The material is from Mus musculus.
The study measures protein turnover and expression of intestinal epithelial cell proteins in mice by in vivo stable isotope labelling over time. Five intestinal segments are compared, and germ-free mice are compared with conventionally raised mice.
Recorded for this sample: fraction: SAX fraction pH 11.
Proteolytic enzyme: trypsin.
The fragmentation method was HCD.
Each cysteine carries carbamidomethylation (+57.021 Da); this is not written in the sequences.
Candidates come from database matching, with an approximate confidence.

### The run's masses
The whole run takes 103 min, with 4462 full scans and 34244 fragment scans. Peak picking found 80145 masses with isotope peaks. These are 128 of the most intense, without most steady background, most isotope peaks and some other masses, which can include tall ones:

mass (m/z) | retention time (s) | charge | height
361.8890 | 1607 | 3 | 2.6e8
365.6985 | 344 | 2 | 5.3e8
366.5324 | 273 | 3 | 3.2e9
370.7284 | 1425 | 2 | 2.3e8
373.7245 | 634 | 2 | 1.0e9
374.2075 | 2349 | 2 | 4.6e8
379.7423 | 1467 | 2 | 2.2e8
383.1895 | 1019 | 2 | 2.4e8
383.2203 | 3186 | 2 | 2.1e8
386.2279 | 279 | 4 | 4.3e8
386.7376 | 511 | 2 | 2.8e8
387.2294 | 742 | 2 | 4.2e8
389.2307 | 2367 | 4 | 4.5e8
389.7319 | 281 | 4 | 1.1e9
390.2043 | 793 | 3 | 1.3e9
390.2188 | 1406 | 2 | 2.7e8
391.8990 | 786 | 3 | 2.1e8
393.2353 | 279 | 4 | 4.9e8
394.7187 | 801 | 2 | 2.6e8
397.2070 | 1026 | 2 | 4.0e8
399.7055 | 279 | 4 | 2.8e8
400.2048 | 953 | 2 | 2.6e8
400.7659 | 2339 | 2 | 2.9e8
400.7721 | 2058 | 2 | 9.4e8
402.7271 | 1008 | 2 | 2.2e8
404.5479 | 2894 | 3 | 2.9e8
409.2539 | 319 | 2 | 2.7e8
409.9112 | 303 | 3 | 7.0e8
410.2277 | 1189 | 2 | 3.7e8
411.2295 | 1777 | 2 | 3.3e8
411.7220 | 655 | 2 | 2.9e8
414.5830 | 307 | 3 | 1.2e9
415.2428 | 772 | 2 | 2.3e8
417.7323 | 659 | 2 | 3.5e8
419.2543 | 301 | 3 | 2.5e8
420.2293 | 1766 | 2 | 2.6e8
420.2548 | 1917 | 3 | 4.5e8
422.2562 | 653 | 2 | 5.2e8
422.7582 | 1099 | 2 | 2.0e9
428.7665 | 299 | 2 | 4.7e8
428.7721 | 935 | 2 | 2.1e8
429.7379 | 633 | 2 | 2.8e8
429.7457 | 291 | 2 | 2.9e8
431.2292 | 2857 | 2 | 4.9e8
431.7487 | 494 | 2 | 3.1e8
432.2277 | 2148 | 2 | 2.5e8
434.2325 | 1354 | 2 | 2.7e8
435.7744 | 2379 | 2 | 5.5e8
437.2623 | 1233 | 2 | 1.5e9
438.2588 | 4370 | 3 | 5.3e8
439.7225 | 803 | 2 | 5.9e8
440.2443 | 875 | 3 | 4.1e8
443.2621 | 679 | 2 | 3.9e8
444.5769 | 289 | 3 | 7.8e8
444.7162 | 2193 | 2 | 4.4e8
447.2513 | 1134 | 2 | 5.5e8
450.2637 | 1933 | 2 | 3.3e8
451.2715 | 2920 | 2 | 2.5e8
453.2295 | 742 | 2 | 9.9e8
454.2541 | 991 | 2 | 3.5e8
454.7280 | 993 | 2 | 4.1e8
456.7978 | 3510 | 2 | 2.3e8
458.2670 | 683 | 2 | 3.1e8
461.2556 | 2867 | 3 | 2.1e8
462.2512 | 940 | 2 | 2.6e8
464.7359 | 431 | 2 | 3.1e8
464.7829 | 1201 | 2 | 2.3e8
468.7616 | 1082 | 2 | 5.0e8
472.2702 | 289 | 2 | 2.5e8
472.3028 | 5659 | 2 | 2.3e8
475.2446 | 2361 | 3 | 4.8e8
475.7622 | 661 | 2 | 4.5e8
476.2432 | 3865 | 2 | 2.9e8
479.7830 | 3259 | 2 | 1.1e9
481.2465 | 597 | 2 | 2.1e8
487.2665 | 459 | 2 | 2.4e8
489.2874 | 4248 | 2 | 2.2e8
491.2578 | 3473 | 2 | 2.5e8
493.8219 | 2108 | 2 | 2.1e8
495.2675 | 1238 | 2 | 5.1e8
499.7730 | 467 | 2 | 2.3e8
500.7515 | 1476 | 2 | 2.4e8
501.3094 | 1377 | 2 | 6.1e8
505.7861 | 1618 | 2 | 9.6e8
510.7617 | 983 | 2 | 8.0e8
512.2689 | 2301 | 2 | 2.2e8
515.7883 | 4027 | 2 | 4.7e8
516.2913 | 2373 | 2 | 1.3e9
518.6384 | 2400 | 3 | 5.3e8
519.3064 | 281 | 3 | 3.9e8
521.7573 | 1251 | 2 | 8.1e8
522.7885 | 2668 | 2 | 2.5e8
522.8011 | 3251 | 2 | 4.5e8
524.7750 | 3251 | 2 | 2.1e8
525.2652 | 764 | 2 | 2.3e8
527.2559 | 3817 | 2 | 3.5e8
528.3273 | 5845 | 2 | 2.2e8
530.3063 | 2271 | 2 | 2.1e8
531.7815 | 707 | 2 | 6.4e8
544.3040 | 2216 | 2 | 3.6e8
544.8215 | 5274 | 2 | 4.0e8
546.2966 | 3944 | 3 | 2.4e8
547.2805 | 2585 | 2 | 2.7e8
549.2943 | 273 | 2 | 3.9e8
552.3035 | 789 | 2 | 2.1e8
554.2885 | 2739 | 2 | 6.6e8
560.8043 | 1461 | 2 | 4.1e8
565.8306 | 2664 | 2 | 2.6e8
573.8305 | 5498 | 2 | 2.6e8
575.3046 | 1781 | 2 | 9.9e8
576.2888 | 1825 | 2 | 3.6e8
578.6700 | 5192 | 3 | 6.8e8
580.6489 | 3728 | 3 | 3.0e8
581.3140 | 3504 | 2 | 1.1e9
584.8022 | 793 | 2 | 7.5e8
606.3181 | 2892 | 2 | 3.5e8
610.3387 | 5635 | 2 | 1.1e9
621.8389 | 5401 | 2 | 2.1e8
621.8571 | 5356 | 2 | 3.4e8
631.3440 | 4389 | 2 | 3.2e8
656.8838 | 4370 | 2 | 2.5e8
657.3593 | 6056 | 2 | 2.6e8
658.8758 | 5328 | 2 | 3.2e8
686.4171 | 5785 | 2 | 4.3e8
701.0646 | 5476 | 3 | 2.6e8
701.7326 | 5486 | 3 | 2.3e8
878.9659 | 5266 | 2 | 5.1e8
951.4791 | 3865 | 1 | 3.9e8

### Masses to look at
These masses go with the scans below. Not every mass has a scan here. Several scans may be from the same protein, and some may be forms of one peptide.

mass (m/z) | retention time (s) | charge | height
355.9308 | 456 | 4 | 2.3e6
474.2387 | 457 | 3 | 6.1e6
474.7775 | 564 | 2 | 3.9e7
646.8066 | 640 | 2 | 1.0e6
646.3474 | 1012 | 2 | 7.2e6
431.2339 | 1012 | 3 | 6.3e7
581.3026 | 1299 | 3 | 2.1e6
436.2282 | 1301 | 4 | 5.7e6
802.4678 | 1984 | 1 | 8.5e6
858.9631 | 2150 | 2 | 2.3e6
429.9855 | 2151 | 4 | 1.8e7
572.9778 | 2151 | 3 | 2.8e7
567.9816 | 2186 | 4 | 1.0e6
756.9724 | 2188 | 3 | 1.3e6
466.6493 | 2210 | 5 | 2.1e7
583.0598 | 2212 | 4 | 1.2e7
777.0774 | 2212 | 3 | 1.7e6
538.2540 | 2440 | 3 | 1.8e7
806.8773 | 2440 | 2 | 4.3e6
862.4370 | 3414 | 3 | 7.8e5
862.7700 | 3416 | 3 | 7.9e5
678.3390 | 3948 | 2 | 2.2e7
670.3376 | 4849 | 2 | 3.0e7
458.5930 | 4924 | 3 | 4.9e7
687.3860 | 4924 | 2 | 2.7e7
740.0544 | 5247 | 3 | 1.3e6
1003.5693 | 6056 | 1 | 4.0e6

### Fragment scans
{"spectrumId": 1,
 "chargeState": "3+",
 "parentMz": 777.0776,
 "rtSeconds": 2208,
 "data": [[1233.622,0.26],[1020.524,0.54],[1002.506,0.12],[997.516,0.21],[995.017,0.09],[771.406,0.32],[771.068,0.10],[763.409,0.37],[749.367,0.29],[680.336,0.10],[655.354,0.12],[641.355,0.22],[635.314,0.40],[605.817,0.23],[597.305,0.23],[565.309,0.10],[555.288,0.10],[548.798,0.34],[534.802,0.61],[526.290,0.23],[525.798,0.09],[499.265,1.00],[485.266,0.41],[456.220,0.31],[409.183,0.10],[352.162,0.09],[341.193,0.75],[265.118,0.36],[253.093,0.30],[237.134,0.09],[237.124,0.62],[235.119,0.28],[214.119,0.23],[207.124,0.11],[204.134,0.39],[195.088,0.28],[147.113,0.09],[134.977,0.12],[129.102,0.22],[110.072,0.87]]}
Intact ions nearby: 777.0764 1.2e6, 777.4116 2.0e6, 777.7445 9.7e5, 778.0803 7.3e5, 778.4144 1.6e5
Putative peptide: TYVRDKPHVNVGTIGHVDHGK (confidence 99%)
Marked peaks: 147.113 (y1), 204.134 (y2), 341.193 (y3), 456.220 (y4), 555.288 (y5), 749.367 (y7), 1020.524 (y10), 1233.622 (y12), 265.118 (b2), 635.314 (b5), 763.409 (b6), 997.516 (b8), 499.265 (b8++), 548.798 (b9++), 605.817 (b10++), 655.354 (b11++), 995.017 (b18++), 129.102 (y1-H2O), 1002.506 (y10-H2O), 597.305 (b10-NH3++), 237.124 (a2), 771.068 (parent-H2O+++), 771.406 (parent-NH3+++), 195.088 (int GH), 207.124 (int PH-CO), 214.119 (int VN), 235.119 (int PH), 237.134 (int HV), 253.093 (int DH), 352.162 (int HVD), 409.183 (int GHVD), 110.072 (H immonium)

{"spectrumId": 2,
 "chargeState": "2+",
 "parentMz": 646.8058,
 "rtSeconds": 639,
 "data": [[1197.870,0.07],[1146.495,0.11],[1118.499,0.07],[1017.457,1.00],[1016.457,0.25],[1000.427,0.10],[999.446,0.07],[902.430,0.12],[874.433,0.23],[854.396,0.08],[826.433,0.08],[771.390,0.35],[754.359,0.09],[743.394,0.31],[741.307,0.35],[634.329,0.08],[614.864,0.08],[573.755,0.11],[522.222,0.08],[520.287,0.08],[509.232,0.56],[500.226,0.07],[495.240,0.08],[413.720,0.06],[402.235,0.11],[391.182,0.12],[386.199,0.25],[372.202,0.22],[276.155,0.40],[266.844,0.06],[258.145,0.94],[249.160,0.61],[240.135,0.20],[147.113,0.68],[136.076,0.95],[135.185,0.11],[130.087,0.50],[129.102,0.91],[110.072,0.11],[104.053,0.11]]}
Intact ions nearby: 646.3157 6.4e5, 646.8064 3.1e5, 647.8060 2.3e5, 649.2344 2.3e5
Putative peptide: YLSRNHMDEK (confidence 99%)
Marked peaks: 147.113 (y1), 276.155 (y2), 391.182 (y3), 522.222 (y4), 1016.457 (y8), 520.287 (b4), 634.329 (b5), 771.390 (b6), 386.199 (b6++), 902.430 (b7), 1017.457 (b8), 509.232 (b8++), 1146.495 (b9), 573.755 (b9++), 129.102 (y1-H2O), 130.087 (y1-NH3), 258.145 (y2-H2O), 754.359 (b6-NH3), 999.446 (b8-H2O), 1000.427 (b8-NH3), 500.226 (b8-H2O++), 249.160 (a2), 743.394 (a6), 874.433 (a7), 1118.499 (a9), 495.240 (int SRNH), 104.053 (M immonium), 110.072 (H immonium), 136.076 (Y immonium)

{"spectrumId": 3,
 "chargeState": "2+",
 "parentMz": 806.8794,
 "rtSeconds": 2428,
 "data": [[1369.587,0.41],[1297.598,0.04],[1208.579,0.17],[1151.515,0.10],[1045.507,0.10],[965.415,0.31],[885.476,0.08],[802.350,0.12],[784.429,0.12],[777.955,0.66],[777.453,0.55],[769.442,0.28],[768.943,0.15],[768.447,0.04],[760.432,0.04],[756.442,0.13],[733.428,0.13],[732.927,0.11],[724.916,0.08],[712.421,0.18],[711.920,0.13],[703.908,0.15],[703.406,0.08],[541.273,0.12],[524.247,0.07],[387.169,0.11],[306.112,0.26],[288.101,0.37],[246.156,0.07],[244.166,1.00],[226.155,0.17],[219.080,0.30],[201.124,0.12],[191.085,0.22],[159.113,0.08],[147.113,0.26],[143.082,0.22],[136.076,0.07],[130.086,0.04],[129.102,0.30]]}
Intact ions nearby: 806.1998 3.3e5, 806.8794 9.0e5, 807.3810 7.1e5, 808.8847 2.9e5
Putative peptide: SMSVYCTPTRADPK (confidence 99%)
Marked peaks: 147.113 (y1), 244.166 (y2), 784.429 (y7), 885.476 (y8), 1045.507 (y9), 1208.579 (y10), 219.080 (b2), 306.112 (b3), 1369.587 (b12), 129.102 (y1-H2O), 130.086 (y1-NH3), 226.155 (y2-H2O), 288.101 (b3-H2O), 387.169 (b4-H2O), 191.085 (a2), 541.273 (int PTRAD), 136.076 (Y immonium)

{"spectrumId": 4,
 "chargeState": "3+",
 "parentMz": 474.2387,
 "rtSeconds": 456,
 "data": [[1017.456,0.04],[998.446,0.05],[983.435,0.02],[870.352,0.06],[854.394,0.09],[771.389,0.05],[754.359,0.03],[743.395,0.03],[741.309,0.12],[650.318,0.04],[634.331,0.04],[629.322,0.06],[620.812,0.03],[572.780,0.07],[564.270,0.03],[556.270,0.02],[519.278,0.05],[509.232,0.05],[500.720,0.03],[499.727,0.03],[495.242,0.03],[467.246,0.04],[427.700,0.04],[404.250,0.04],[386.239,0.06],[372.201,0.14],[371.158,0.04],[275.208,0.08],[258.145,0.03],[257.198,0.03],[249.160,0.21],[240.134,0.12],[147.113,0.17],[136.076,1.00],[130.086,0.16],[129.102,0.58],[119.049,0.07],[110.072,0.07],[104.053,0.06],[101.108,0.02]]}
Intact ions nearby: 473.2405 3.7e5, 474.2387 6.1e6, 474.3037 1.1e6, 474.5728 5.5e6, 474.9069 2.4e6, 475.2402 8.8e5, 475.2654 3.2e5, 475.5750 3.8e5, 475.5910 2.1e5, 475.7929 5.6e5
Compared with scan 2, this peptide measures about 128.10 Da heavier. Recurring here: that scan's b5, b6, b8, b8++ and y1. Shifted by that mass: that scan's y2 to 404.250 (y3 here), y3 to 519.278 (y4 here), y4 to 650.318 (y5 here).
Putative peptide: YLSRNHMDEKK (confidence 99%)
Marked peaks: 147.113 (y1), 275.208 (y2), 404.250 (y3), 519.278 (y4), 650.318 (y5), 572.780 (y9++), 629.322 (y10++), 634.331 (b5), 771.389 (b6), 1017.456 (b8), 509.232 (b8++), 129.102 (y1-H2O), 130.086 (y1-NH3), 257.198 (y2-H2O), 386.239 (y3-H2O), 564.270 (y9-NH3++), 620.812 (y10-NH3++), 754.359 (b6-NH3), 500.720 (b8-NH3++), 249.160 (a2), 743.395 (a6), 240.134 (int EK-H2O), 258.145 (int EK), 495.242 (int SRNH), 101.108 (K immonium), 104.053 (M immonium), 110.072 (H immonium), 136.076 (Y immonium)

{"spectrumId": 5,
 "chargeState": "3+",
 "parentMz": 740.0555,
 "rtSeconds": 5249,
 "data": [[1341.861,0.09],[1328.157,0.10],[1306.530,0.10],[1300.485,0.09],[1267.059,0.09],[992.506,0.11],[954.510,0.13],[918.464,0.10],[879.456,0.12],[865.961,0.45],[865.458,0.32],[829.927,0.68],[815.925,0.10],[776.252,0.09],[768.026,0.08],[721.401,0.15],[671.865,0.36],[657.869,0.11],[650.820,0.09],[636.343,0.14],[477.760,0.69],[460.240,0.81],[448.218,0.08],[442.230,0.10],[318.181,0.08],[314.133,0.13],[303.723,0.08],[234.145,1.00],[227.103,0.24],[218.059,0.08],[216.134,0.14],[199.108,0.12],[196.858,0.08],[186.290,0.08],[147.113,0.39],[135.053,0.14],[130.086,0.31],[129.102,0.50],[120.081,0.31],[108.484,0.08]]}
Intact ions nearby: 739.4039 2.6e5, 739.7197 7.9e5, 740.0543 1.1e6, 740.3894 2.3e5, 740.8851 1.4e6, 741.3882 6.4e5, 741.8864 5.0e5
Putative peptide: VNDRRVVDGIFAVCGVPESK isolated at M+1 (confidence 90%)
Marked peaks: 147.113 (y1), 234.145 (y2), 460.240 (y4), 954.510 (b8), 477.760 (b8++), 636.343 (b11++), 671.865 (b12++), 721.401 (b13++), 829.927 (b15++), 879.456 (b16++), 992.506 (b18++), 129.102 (y1-H2O), 130.086 (y1-NH3), 216.134 (y2-H2O), 442.230 (y4-H2O), 199.108 (int PE-CO), 218.059 (int CG), 227.103 (int PE), 314.133 (int PES), 318.181 (int GIF), 120.081 (F immonium)

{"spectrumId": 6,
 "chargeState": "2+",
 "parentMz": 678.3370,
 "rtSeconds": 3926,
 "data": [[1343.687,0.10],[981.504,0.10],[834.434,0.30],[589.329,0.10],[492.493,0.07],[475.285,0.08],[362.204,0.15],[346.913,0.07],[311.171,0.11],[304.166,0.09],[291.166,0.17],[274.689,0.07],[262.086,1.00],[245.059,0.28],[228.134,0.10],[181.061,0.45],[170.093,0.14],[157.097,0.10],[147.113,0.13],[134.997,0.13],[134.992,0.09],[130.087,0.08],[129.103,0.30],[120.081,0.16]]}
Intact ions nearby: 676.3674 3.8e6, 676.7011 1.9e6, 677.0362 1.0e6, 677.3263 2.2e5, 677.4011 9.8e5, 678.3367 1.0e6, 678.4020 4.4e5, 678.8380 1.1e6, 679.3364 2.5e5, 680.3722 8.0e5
Putative peptide: NM[Oxidation]LFSGTNIASGK (confidence 99%)
Marked peaks: 147.113 (y1), 291.166 (y3), 362.204 (y4), 475.285 (y5), 589.329 (y6), 834.434 (y9), 981.504 (y10), 262.086 (b2), 129.103 (y1-H2O), 130.087 (y1-NH3), 245.059 (b2-NH3), 311.171 (b3-CH4SO), 228.134 (int NI), 120.081 (F immonium)

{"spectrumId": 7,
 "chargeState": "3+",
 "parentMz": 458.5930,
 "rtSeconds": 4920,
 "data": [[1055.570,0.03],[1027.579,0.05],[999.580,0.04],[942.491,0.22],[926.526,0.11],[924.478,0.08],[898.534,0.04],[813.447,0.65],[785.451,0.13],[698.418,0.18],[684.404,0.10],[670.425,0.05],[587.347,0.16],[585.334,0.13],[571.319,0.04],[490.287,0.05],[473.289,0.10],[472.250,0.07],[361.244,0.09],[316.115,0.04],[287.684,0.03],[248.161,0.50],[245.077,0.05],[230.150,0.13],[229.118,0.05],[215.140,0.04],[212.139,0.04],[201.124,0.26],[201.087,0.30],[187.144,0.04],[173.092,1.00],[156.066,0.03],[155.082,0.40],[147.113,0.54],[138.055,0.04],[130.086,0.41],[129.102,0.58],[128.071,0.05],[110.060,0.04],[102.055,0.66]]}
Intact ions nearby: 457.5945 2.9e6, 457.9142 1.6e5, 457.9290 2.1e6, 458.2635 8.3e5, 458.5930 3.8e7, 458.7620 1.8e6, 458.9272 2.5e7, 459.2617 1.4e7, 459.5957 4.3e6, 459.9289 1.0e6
Putative peptide: AEDISRVLEITK (confidence 99%)
Marked peaks: 147.113 (y1), 248.161 (y2), 361.244 (y3), 490.287 (y4), 473.289 (y8++), 587.347 (y10++), 201.087 (b2), 316.115 (b3), 129.102 (y1-H2O), 130.086 (y1-NH3), 230.150 (y2-H2O), 173.092 (a2), 187.144 (int IT-CO), 201.124 (int IS), 215.140 (int IT), 229.118 (int DI), 245.077 (int ED), 472.250 (int DISR), 102.055 (E immonium)

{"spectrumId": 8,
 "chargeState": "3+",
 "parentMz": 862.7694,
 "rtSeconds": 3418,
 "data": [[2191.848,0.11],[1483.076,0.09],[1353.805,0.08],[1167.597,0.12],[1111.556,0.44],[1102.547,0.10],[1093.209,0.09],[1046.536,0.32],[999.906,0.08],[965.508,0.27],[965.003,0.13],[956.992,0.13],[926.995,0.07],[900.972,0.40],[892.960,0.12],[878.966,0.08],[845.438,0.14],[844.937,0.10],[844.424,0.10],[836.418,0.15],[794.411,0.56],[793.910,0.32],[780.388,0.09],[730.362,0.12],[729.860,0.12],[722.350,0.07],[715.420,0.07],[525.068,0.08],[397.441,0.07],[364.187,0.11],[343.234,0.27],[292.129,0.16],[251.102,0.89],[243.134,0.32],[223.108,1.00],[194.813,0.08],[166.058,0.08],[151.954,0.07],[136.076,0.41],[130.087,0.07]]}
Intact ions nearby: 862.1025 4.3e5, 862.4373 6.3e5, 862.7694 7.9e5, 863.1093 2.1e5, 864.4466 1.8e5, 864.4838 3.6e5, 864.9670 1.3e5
Putative peptide: SYIEYQLTPTNTNRSVNHRYK isolated at M+2 (confidence 90%)
Marked peaks: 793.910 (y13++), 900.972 (y15++), 965.003 (y16++), 1046.536 (y17++), 1167.597 (y19++), 251.102 (b2), 364.187 (b3), 130.087 (y1-NH3), 1102.547 (y18-NH3++), 223.108 (a2), 243.134 (int IE), 292.129 (int YQ), 136.076 (Y immonium), 794.411 (y13++ iso1), 965.508 (y16++ iso1)

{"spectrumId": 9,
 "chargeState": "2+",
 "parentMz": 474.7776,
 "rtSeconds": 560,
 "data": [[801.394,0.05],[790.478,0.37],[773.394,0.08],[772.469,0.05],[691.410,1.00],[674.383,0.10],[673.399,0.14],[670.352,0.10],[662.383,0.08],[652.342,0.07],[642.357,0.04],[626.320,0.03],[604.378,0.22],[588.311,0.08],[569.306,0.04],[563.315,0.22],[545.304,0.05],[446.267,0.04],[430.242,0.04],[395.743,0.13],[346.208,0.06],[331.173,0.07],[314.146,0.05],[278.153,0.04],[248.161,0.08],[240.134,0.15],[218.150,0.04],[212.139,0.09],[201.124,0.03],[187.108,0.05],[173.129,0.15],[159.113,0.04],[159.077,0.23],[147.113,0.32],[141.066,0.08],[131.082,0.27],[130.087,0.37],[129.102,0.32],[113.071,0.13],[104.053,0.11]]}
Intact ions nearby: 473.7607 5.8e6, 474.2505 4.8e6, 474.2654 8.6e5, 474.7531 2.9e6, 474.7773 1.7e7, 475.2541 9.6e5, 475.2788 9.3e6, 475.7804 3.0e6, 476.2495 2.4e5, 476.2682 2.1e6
Putative peptide: GTVSSRITK (confidence 99%)
Marked peaks: 147.113 (y1), 248.161 (y2), 604.378 (y5), 691.410 (y6), 346.208 (y6++), 790.478 (y7), 395.743 (y7++), 446.267 (y8++), 159.077 (b2), 588.311 (b6), 129.102 (y1-H2O), 130.087 (y1-NH3), 673.399 (y6-H2O), 674.383 (y6-NH3), 772.469 (y7-H2O), 141.066 (b2-H2O), 240.134 (b3-H2O), 131.082 (a2), 159.113 (int VS-CO), 173.129 (int TV-CO), 187.108 (int VS), 201.124 (int TV), 331.173 (int SSR), 430.242 (int VSSR)

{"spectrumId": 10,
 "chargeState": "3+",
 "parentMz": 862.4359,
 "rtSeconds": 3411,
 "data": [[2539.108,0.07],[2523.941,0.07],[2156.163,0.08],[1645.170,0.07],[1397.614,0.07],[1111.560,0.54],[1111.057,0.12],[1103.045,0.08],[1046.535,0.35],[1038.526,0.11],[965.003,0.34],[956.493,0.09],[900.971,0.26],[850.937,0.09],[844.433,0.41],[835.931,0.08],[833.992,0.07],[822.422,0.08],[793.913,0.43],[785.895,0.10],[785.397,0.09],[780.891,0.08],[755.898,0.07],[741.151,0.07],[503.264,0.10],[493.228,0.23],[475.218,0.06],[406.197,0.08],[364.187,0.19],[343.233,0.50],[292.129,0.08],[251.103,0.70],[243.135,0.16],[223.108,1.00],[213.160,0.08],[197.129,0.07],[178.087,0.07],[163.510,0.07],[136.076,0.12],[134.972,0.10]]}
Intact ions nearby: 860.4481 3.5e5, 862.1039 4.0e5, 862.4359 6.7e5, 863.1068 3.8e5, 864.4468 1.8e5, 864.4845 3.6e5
Putative peptide: SYIEYQLTPTNTNRSVNHRYK isolated at M+1 (confidence 90%)
Marked peaks: 793.913 (y13++), 844.433 (y14++), 900.971 (y15++), 965.003 (y16++), 1046.535 (y17++), 1111.057 (y18++), 251.103 (b2), 364.187 (b3), 493.228 (b4), 785.397 (y13-NH3++), 956.493 (y16-NH3++), 475.218 (b4-H2O), 223.108 (a2), 243.135 (int IE), 292.129 (int YQ), 406.197 (int YIE), 136.076 (Y immonium), 785.895 (y13-NH3++ iso1), 1111.560 (y18++ iso1)

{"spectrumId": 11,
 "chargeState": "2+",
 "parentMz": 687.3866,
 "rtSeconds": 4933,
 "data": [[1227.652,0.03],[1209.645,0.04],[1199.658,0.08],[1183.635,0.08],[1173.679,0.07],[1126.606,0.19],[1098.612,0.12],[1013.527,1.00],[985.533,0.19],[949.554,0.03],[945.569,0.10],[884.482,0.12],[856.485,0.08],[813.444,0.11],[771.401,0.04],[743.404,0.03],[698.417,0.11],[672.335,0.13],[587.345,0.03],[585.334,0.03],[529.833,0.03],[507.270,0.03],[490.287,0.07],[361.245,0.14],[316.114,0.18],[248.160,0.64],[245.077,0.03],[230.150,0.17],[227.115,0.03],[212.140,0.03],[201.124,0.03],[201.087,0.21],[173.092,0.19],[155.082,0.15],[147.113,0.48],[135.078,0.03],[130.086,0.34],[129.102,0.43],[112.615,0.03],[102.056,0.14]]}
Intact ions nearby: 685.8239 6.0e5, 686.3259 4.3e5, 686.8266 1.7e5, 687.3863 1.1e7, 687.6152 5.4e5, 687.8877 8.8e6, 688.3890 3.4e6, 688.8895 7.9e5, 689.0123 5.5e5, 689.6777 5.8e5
The same neutral mass as scan 7, in a different charge state and at about the same time. The peaks in common include scan 7's b2, b3, y1, y2, y3, y4 and y10++.
Putative peptide: AEDISRVLEITK (confidence 99%)
Marked peaks: 147.113 (y1), 248.160 (y2), 361.245 (y3), 490.287 (y4), 945.569 (y8), 529.833 (y9++), 1173.679 (y10), 587.345 (y10++), 201.087 (b2), 316.114 (b3), 672.335 (b6), 771.401 (b7), 884.482 (b8), 1013.527 (b9), 507.270 (b9++), 1126.606 (b10), 1227.652 (b11), 129.102 (y1-H2O), 130.086 (y1-NH3), 230.150 (y2-H2O), 1209.645 (b11-H2O), 173.092 (a2), 743.404 (a7), 856.485 (a8), 985.533 (a9), 1098.612 (a10), 1199.658 (a11), 201.124 (int IS), 245.077 (int ED), 102.056 (E immonium)

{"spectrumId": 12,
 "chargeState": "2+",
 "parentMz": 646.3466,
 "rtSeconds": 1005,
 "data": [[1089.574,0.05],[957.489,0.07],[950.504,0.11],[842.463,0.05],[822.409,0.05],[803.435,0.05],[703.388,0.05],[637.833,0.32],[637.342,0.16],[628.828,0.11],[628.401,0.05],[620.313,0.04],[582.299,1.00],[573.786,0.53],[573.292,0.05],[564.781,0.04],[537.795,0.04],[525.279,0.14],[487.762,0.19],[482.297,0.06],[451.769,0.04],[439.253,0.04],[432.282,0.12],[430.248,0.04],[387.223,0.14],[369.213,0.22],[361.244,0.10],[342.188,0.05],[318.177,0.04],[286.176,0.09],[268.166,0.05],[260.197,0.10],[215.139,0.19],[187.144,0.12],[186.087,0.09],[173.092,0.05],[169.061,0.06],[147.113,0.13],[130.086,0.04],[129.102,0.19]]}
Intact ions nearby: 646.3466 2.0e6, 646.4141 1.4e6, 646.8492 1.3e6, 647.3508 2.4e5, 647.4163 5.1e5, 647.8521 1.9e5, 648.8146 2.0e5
Putative peptide: GQRFTLRDGNK (confidence 99%)
Marked peaks: 147.113 (y1), 318.177 (y3), 803.435 (y7), 950.504 (y8), 186.087 (b2), 342.188 (b3), 703.388 (b6), 430.248 (b7++), 487.762 (b8++), 573.292 (b10++), 129.102 (y1-H2O), 130.086 (y1-NH3), 1089.574 (y9-NH3), 169.061 (b2-NH3), 842.463 (b7-NH3), 957.489 (b8-NH3), 564.781 (b10-NH3++), 637.342 (parent-H2O++), 637.833 (parent-NH3++)

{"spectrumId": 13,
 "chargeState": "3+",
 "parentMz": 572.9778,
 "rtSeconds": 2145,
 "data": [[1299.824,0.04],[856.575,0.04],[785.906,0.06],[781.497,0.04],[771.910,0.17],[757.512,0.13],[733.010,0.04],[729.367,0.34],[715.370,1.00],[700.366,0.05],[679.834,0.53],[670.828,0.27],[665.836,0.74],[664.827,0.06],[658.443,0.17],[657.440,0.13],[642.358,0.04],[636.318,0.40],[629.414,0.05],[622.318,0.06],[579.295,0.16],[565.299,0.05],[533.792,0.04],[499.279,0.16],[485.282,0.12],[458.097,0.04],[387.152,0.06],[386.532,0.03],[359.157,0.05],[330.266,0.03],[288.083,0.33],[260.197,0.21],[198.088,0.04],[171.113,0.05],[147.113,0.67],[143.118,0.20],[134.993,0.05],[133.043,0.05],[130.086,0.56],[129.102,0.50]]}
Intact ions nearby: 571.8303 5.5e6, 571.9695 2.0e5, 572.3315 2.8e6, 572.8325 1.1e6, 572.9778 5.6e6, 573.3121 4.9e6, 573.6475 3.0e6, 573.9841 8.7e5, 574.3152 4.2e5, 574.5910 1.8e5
Putative peptide: GLSRVERAGACNSVIK (confidence 99%)
Marked peaks: 147.113 (y1), 260.197 (y2), 171.113 (b2), 642.358 (b6), 499.279 (b10++), 579.295 (b11++), 636.318 (b12++), 679.834 (b13++), 729.367 (b14++), 785.906 (b15++), 129.102 (y1-H2O), 130.086 (y1-NH3), 670.828 (b13-H2O++), 143.118 (a2), 133.043 (C(cam) immonium)

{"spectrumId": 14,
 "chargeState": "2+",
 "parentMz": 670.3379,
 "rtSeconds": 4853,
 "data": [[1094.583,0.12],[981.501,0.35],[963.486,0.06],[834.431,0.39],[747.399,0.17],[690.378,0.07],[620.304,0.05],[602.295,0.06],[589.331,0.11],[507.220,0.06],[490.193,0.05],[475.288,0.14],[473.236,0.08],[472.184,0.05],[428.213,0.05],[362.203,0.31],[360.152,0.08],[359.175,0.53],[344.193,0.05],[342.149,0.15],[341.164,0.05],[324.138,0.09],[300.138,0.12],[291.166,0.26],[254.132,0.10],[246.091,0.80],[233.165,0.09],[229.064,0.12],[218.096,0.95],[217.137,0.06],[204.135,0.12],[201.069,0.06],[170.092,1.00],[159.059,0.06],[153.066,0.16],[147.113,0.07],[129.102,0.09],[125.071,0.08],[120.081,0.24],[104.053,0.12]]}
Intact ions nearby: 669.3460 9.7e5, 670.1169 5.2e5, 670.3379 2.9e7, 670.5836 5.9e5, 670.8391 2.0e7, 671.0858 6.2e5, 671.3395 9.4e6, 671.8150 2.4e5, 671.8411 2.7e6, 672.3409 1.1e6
Compared with scan 6, this peptide measures about 16.00 Da lighter. Recurring here: scan 6's y1, y3, y4, y5, y6, y9 and y10. Moved by the same mass: that scan's b2 to 246.091.
Putative peptide: NMLFSGTNIASGK (confidence 99%)
Marked peaks: 147.113 (y1), 204.135 (y2), 291.166 (y3), 362.203 (y4), 475.288 (y5), 589.331 (y6), 690.378 (y7), 747.399 (y8), 834.431 (y9), 981.501 (y10), 1094.583 (y11), 246.091 (b2), 359.175 (b3), 129.102 (y1-H2O), 344.193 (y4-H2O), 963.486 (y10-H2O), 229.064 (b2-NH3), 341.164 (b3-H2O), 342.149 (b3-NH3), 218.096 (a2), 360.152 (int SGTN), 104.053 (M immonium), 120.081 (F immonium)

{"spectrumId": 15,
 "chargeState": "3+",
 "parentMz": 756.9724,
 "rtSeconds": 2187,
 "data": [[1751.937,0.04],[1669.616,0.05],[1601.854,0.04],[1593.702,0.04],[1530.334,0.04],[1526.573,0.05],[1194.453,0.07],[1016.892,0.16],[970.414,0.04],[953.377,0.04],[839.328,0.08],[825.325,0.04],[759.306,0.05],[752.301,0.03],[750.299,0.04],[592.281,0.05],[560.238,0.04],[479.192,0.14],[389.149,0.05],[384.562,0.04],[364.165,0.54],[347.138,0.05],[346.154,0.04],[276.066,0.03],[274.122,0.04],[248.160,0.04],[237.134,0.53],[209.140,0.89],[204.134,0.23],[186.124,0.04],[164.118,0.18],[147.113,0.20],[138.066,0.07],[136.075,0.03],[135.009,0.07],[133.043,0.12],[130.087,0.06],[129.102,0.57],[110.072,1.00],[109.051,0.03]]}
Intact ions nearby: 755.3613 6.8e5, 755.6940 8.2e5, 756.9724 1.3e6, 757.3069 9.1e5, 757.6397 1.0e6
Putative peptide: HVSNCRNCECLSCIDCGK (confidence 90%)
Marked peaks: 147.113 (y1), 204.134 (y2), 364.165 (y3), 479.192 (y4), 592.281 (y5), 752.301 (y6), 1016.892 (y16++), 237.134 (b2), 759.306 (b12++), 953.377 (b15++), 129.102 (y1-H2O), 130.087 (y1-NH3), 186.124 (y2-H2O), 346.154 (y3-H2O), 347.138 (y3-NH3), 750.299 (b12-H2O++), 209.140 (a2), 274.122 (int CL), 276.066 (int DC), 389.149 (int CID), 110.072 (H immonium), 133.043 (C(cam) immonium)

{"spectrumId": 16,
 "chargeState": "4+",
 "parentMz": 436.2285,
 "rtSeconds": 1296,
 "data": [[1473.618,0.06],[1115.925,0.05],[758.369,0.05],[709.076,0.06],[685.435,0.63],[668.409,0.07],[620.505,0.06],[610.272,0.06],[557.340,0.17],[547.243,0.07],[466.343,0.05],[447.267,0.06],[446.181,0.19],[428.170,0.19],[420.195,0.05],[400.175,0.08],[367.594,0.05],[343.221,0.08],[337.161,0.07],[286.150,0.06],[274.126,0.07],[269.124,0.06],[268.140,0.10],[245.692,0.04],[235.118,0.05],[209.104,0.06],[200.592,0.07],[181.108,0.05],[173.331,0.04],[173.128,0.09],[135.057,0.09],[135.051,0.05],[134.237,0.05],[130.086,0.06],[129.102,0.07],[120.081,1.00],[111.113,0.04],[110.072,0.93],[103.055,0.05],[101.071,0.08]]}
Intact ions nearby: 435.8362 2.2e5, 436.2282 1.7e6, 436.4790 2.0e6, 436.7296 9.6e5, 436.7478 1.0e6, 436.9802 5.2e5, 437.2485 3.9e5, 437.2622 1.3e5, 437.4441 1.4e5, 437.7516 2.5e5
Putative peptide: ERCFQGAAHPVRVSK (confidence 90%)
Marked peaks: 685.435 (y6), 343.221 (y6++), 447.267 (y8++), 286.150 (b2), 446.181 (b3), 129.102 (y1-H2O), 130.086 (y1-NH3), 668.409 (y6-NH3), 268.140 (b2-H2O), 269.124 (b2-NH3), 428.170 (b3-H2O), 181.108 (int AH-CO), 209.104 (int AH), 235.118 (int HP), 337.161 (int GAAH), 101.071 (Q immonium), 110.072 (H immonium), 120.081 (F immonium)

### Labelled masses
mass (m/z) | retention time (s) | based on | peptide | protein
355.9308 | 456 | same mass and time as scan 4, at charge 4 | YLSRNHMDEKK | Atp2a3
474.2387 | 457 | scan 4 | YLSRNHMDEKK | Atp2a3
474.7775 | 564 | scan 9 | GTVSSRITK | Ak3
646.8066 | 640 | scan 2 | YLSRNHMDEK | Atp2a3
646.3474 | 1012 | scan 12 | GQRFTLRDGNK | Tufm
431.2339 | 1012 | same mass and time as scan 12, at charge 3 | GQRFTLRDGNK | Tufm
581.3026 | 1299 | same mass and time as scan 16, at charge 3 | ERCFQGAAHPVRVSK | Oas1a
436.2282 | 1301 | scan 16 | ERCFQGAAHPVRVSK | Oas1a
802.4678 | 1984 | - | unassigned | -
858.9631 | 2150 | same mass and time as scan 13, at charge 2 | GLSRVERAGACNSVIK | Atp2a3
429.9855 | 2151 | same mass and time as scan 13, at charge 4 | GLSRVERAGACNSVIK | Atp2a3
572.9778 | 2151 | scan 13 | GLSRVERAGACNSVIK | Atp2a3
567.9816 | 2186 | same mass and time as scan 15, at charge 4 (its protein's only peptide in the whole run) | HVSNCRNCECLSCIDCGK | Lyar (rests on one peptide)
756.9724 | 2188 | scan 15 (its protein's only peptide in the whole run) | HVSNCRNCECLSCIDCGK | Lyar (rests on one peptide)
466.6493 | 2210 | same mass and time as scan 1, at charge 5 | TYVRDKPHVNVGTIGHVDHGK | Tufm
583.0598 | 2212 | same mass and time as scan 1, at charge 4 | TYVRDKPHVNVGTIGHVDHGK | Tufm
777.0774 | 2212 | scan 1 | TYVRDKPHVNVGTIGHVDHGK | Tufm
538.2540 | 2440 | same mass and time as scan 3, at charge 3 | SMSVYCTPTRADPK | Atp2a3
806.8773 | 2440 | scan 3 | SMSVYCTPTRADPK | Atp2a3
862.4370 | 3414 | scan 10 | SYIEYQLTPTNTNRSVNHRYK isolated at M+1 | Snx9
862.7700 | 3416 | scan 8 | SYIEYQLTPTNTNRSVNHRYK isolated at M+2 | Snx9
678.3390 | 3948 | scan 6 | NM[Oxidation]LFSGTNIASGK | Atp2a3
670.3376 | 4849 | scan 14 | NMLFSGTNIASGK | Atp2a3
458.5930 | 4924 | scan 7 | AEDISRVLEITK | Hsd11b2
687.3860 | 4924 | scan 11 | AEDISRVLEITK | Hsd11b2
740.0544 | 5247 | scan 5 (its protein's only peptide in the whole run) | VNDRRVVDGIFAVCGVPESK isolated at M+1 | Hars2 (rests on one peptide)
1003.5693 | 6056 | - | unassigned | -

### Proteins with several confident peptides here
- Scans 1 and 12: 2 peptides of Elongation factor Tu, mitochondrial (Tufm, Q8BFR5). These scans cover residues 50-70 and 419-429 of its 452 residues.
- Scans 2, 3, 4, 6, 13 and 14: 5 peptides of Sarcoplasmic/endoplasmic reticulum calcium ATPase 3 (Atp2a3, Q64518). These scans cover residues 206-218, 461-476, 493-506 and 986-996 of its 999 residues.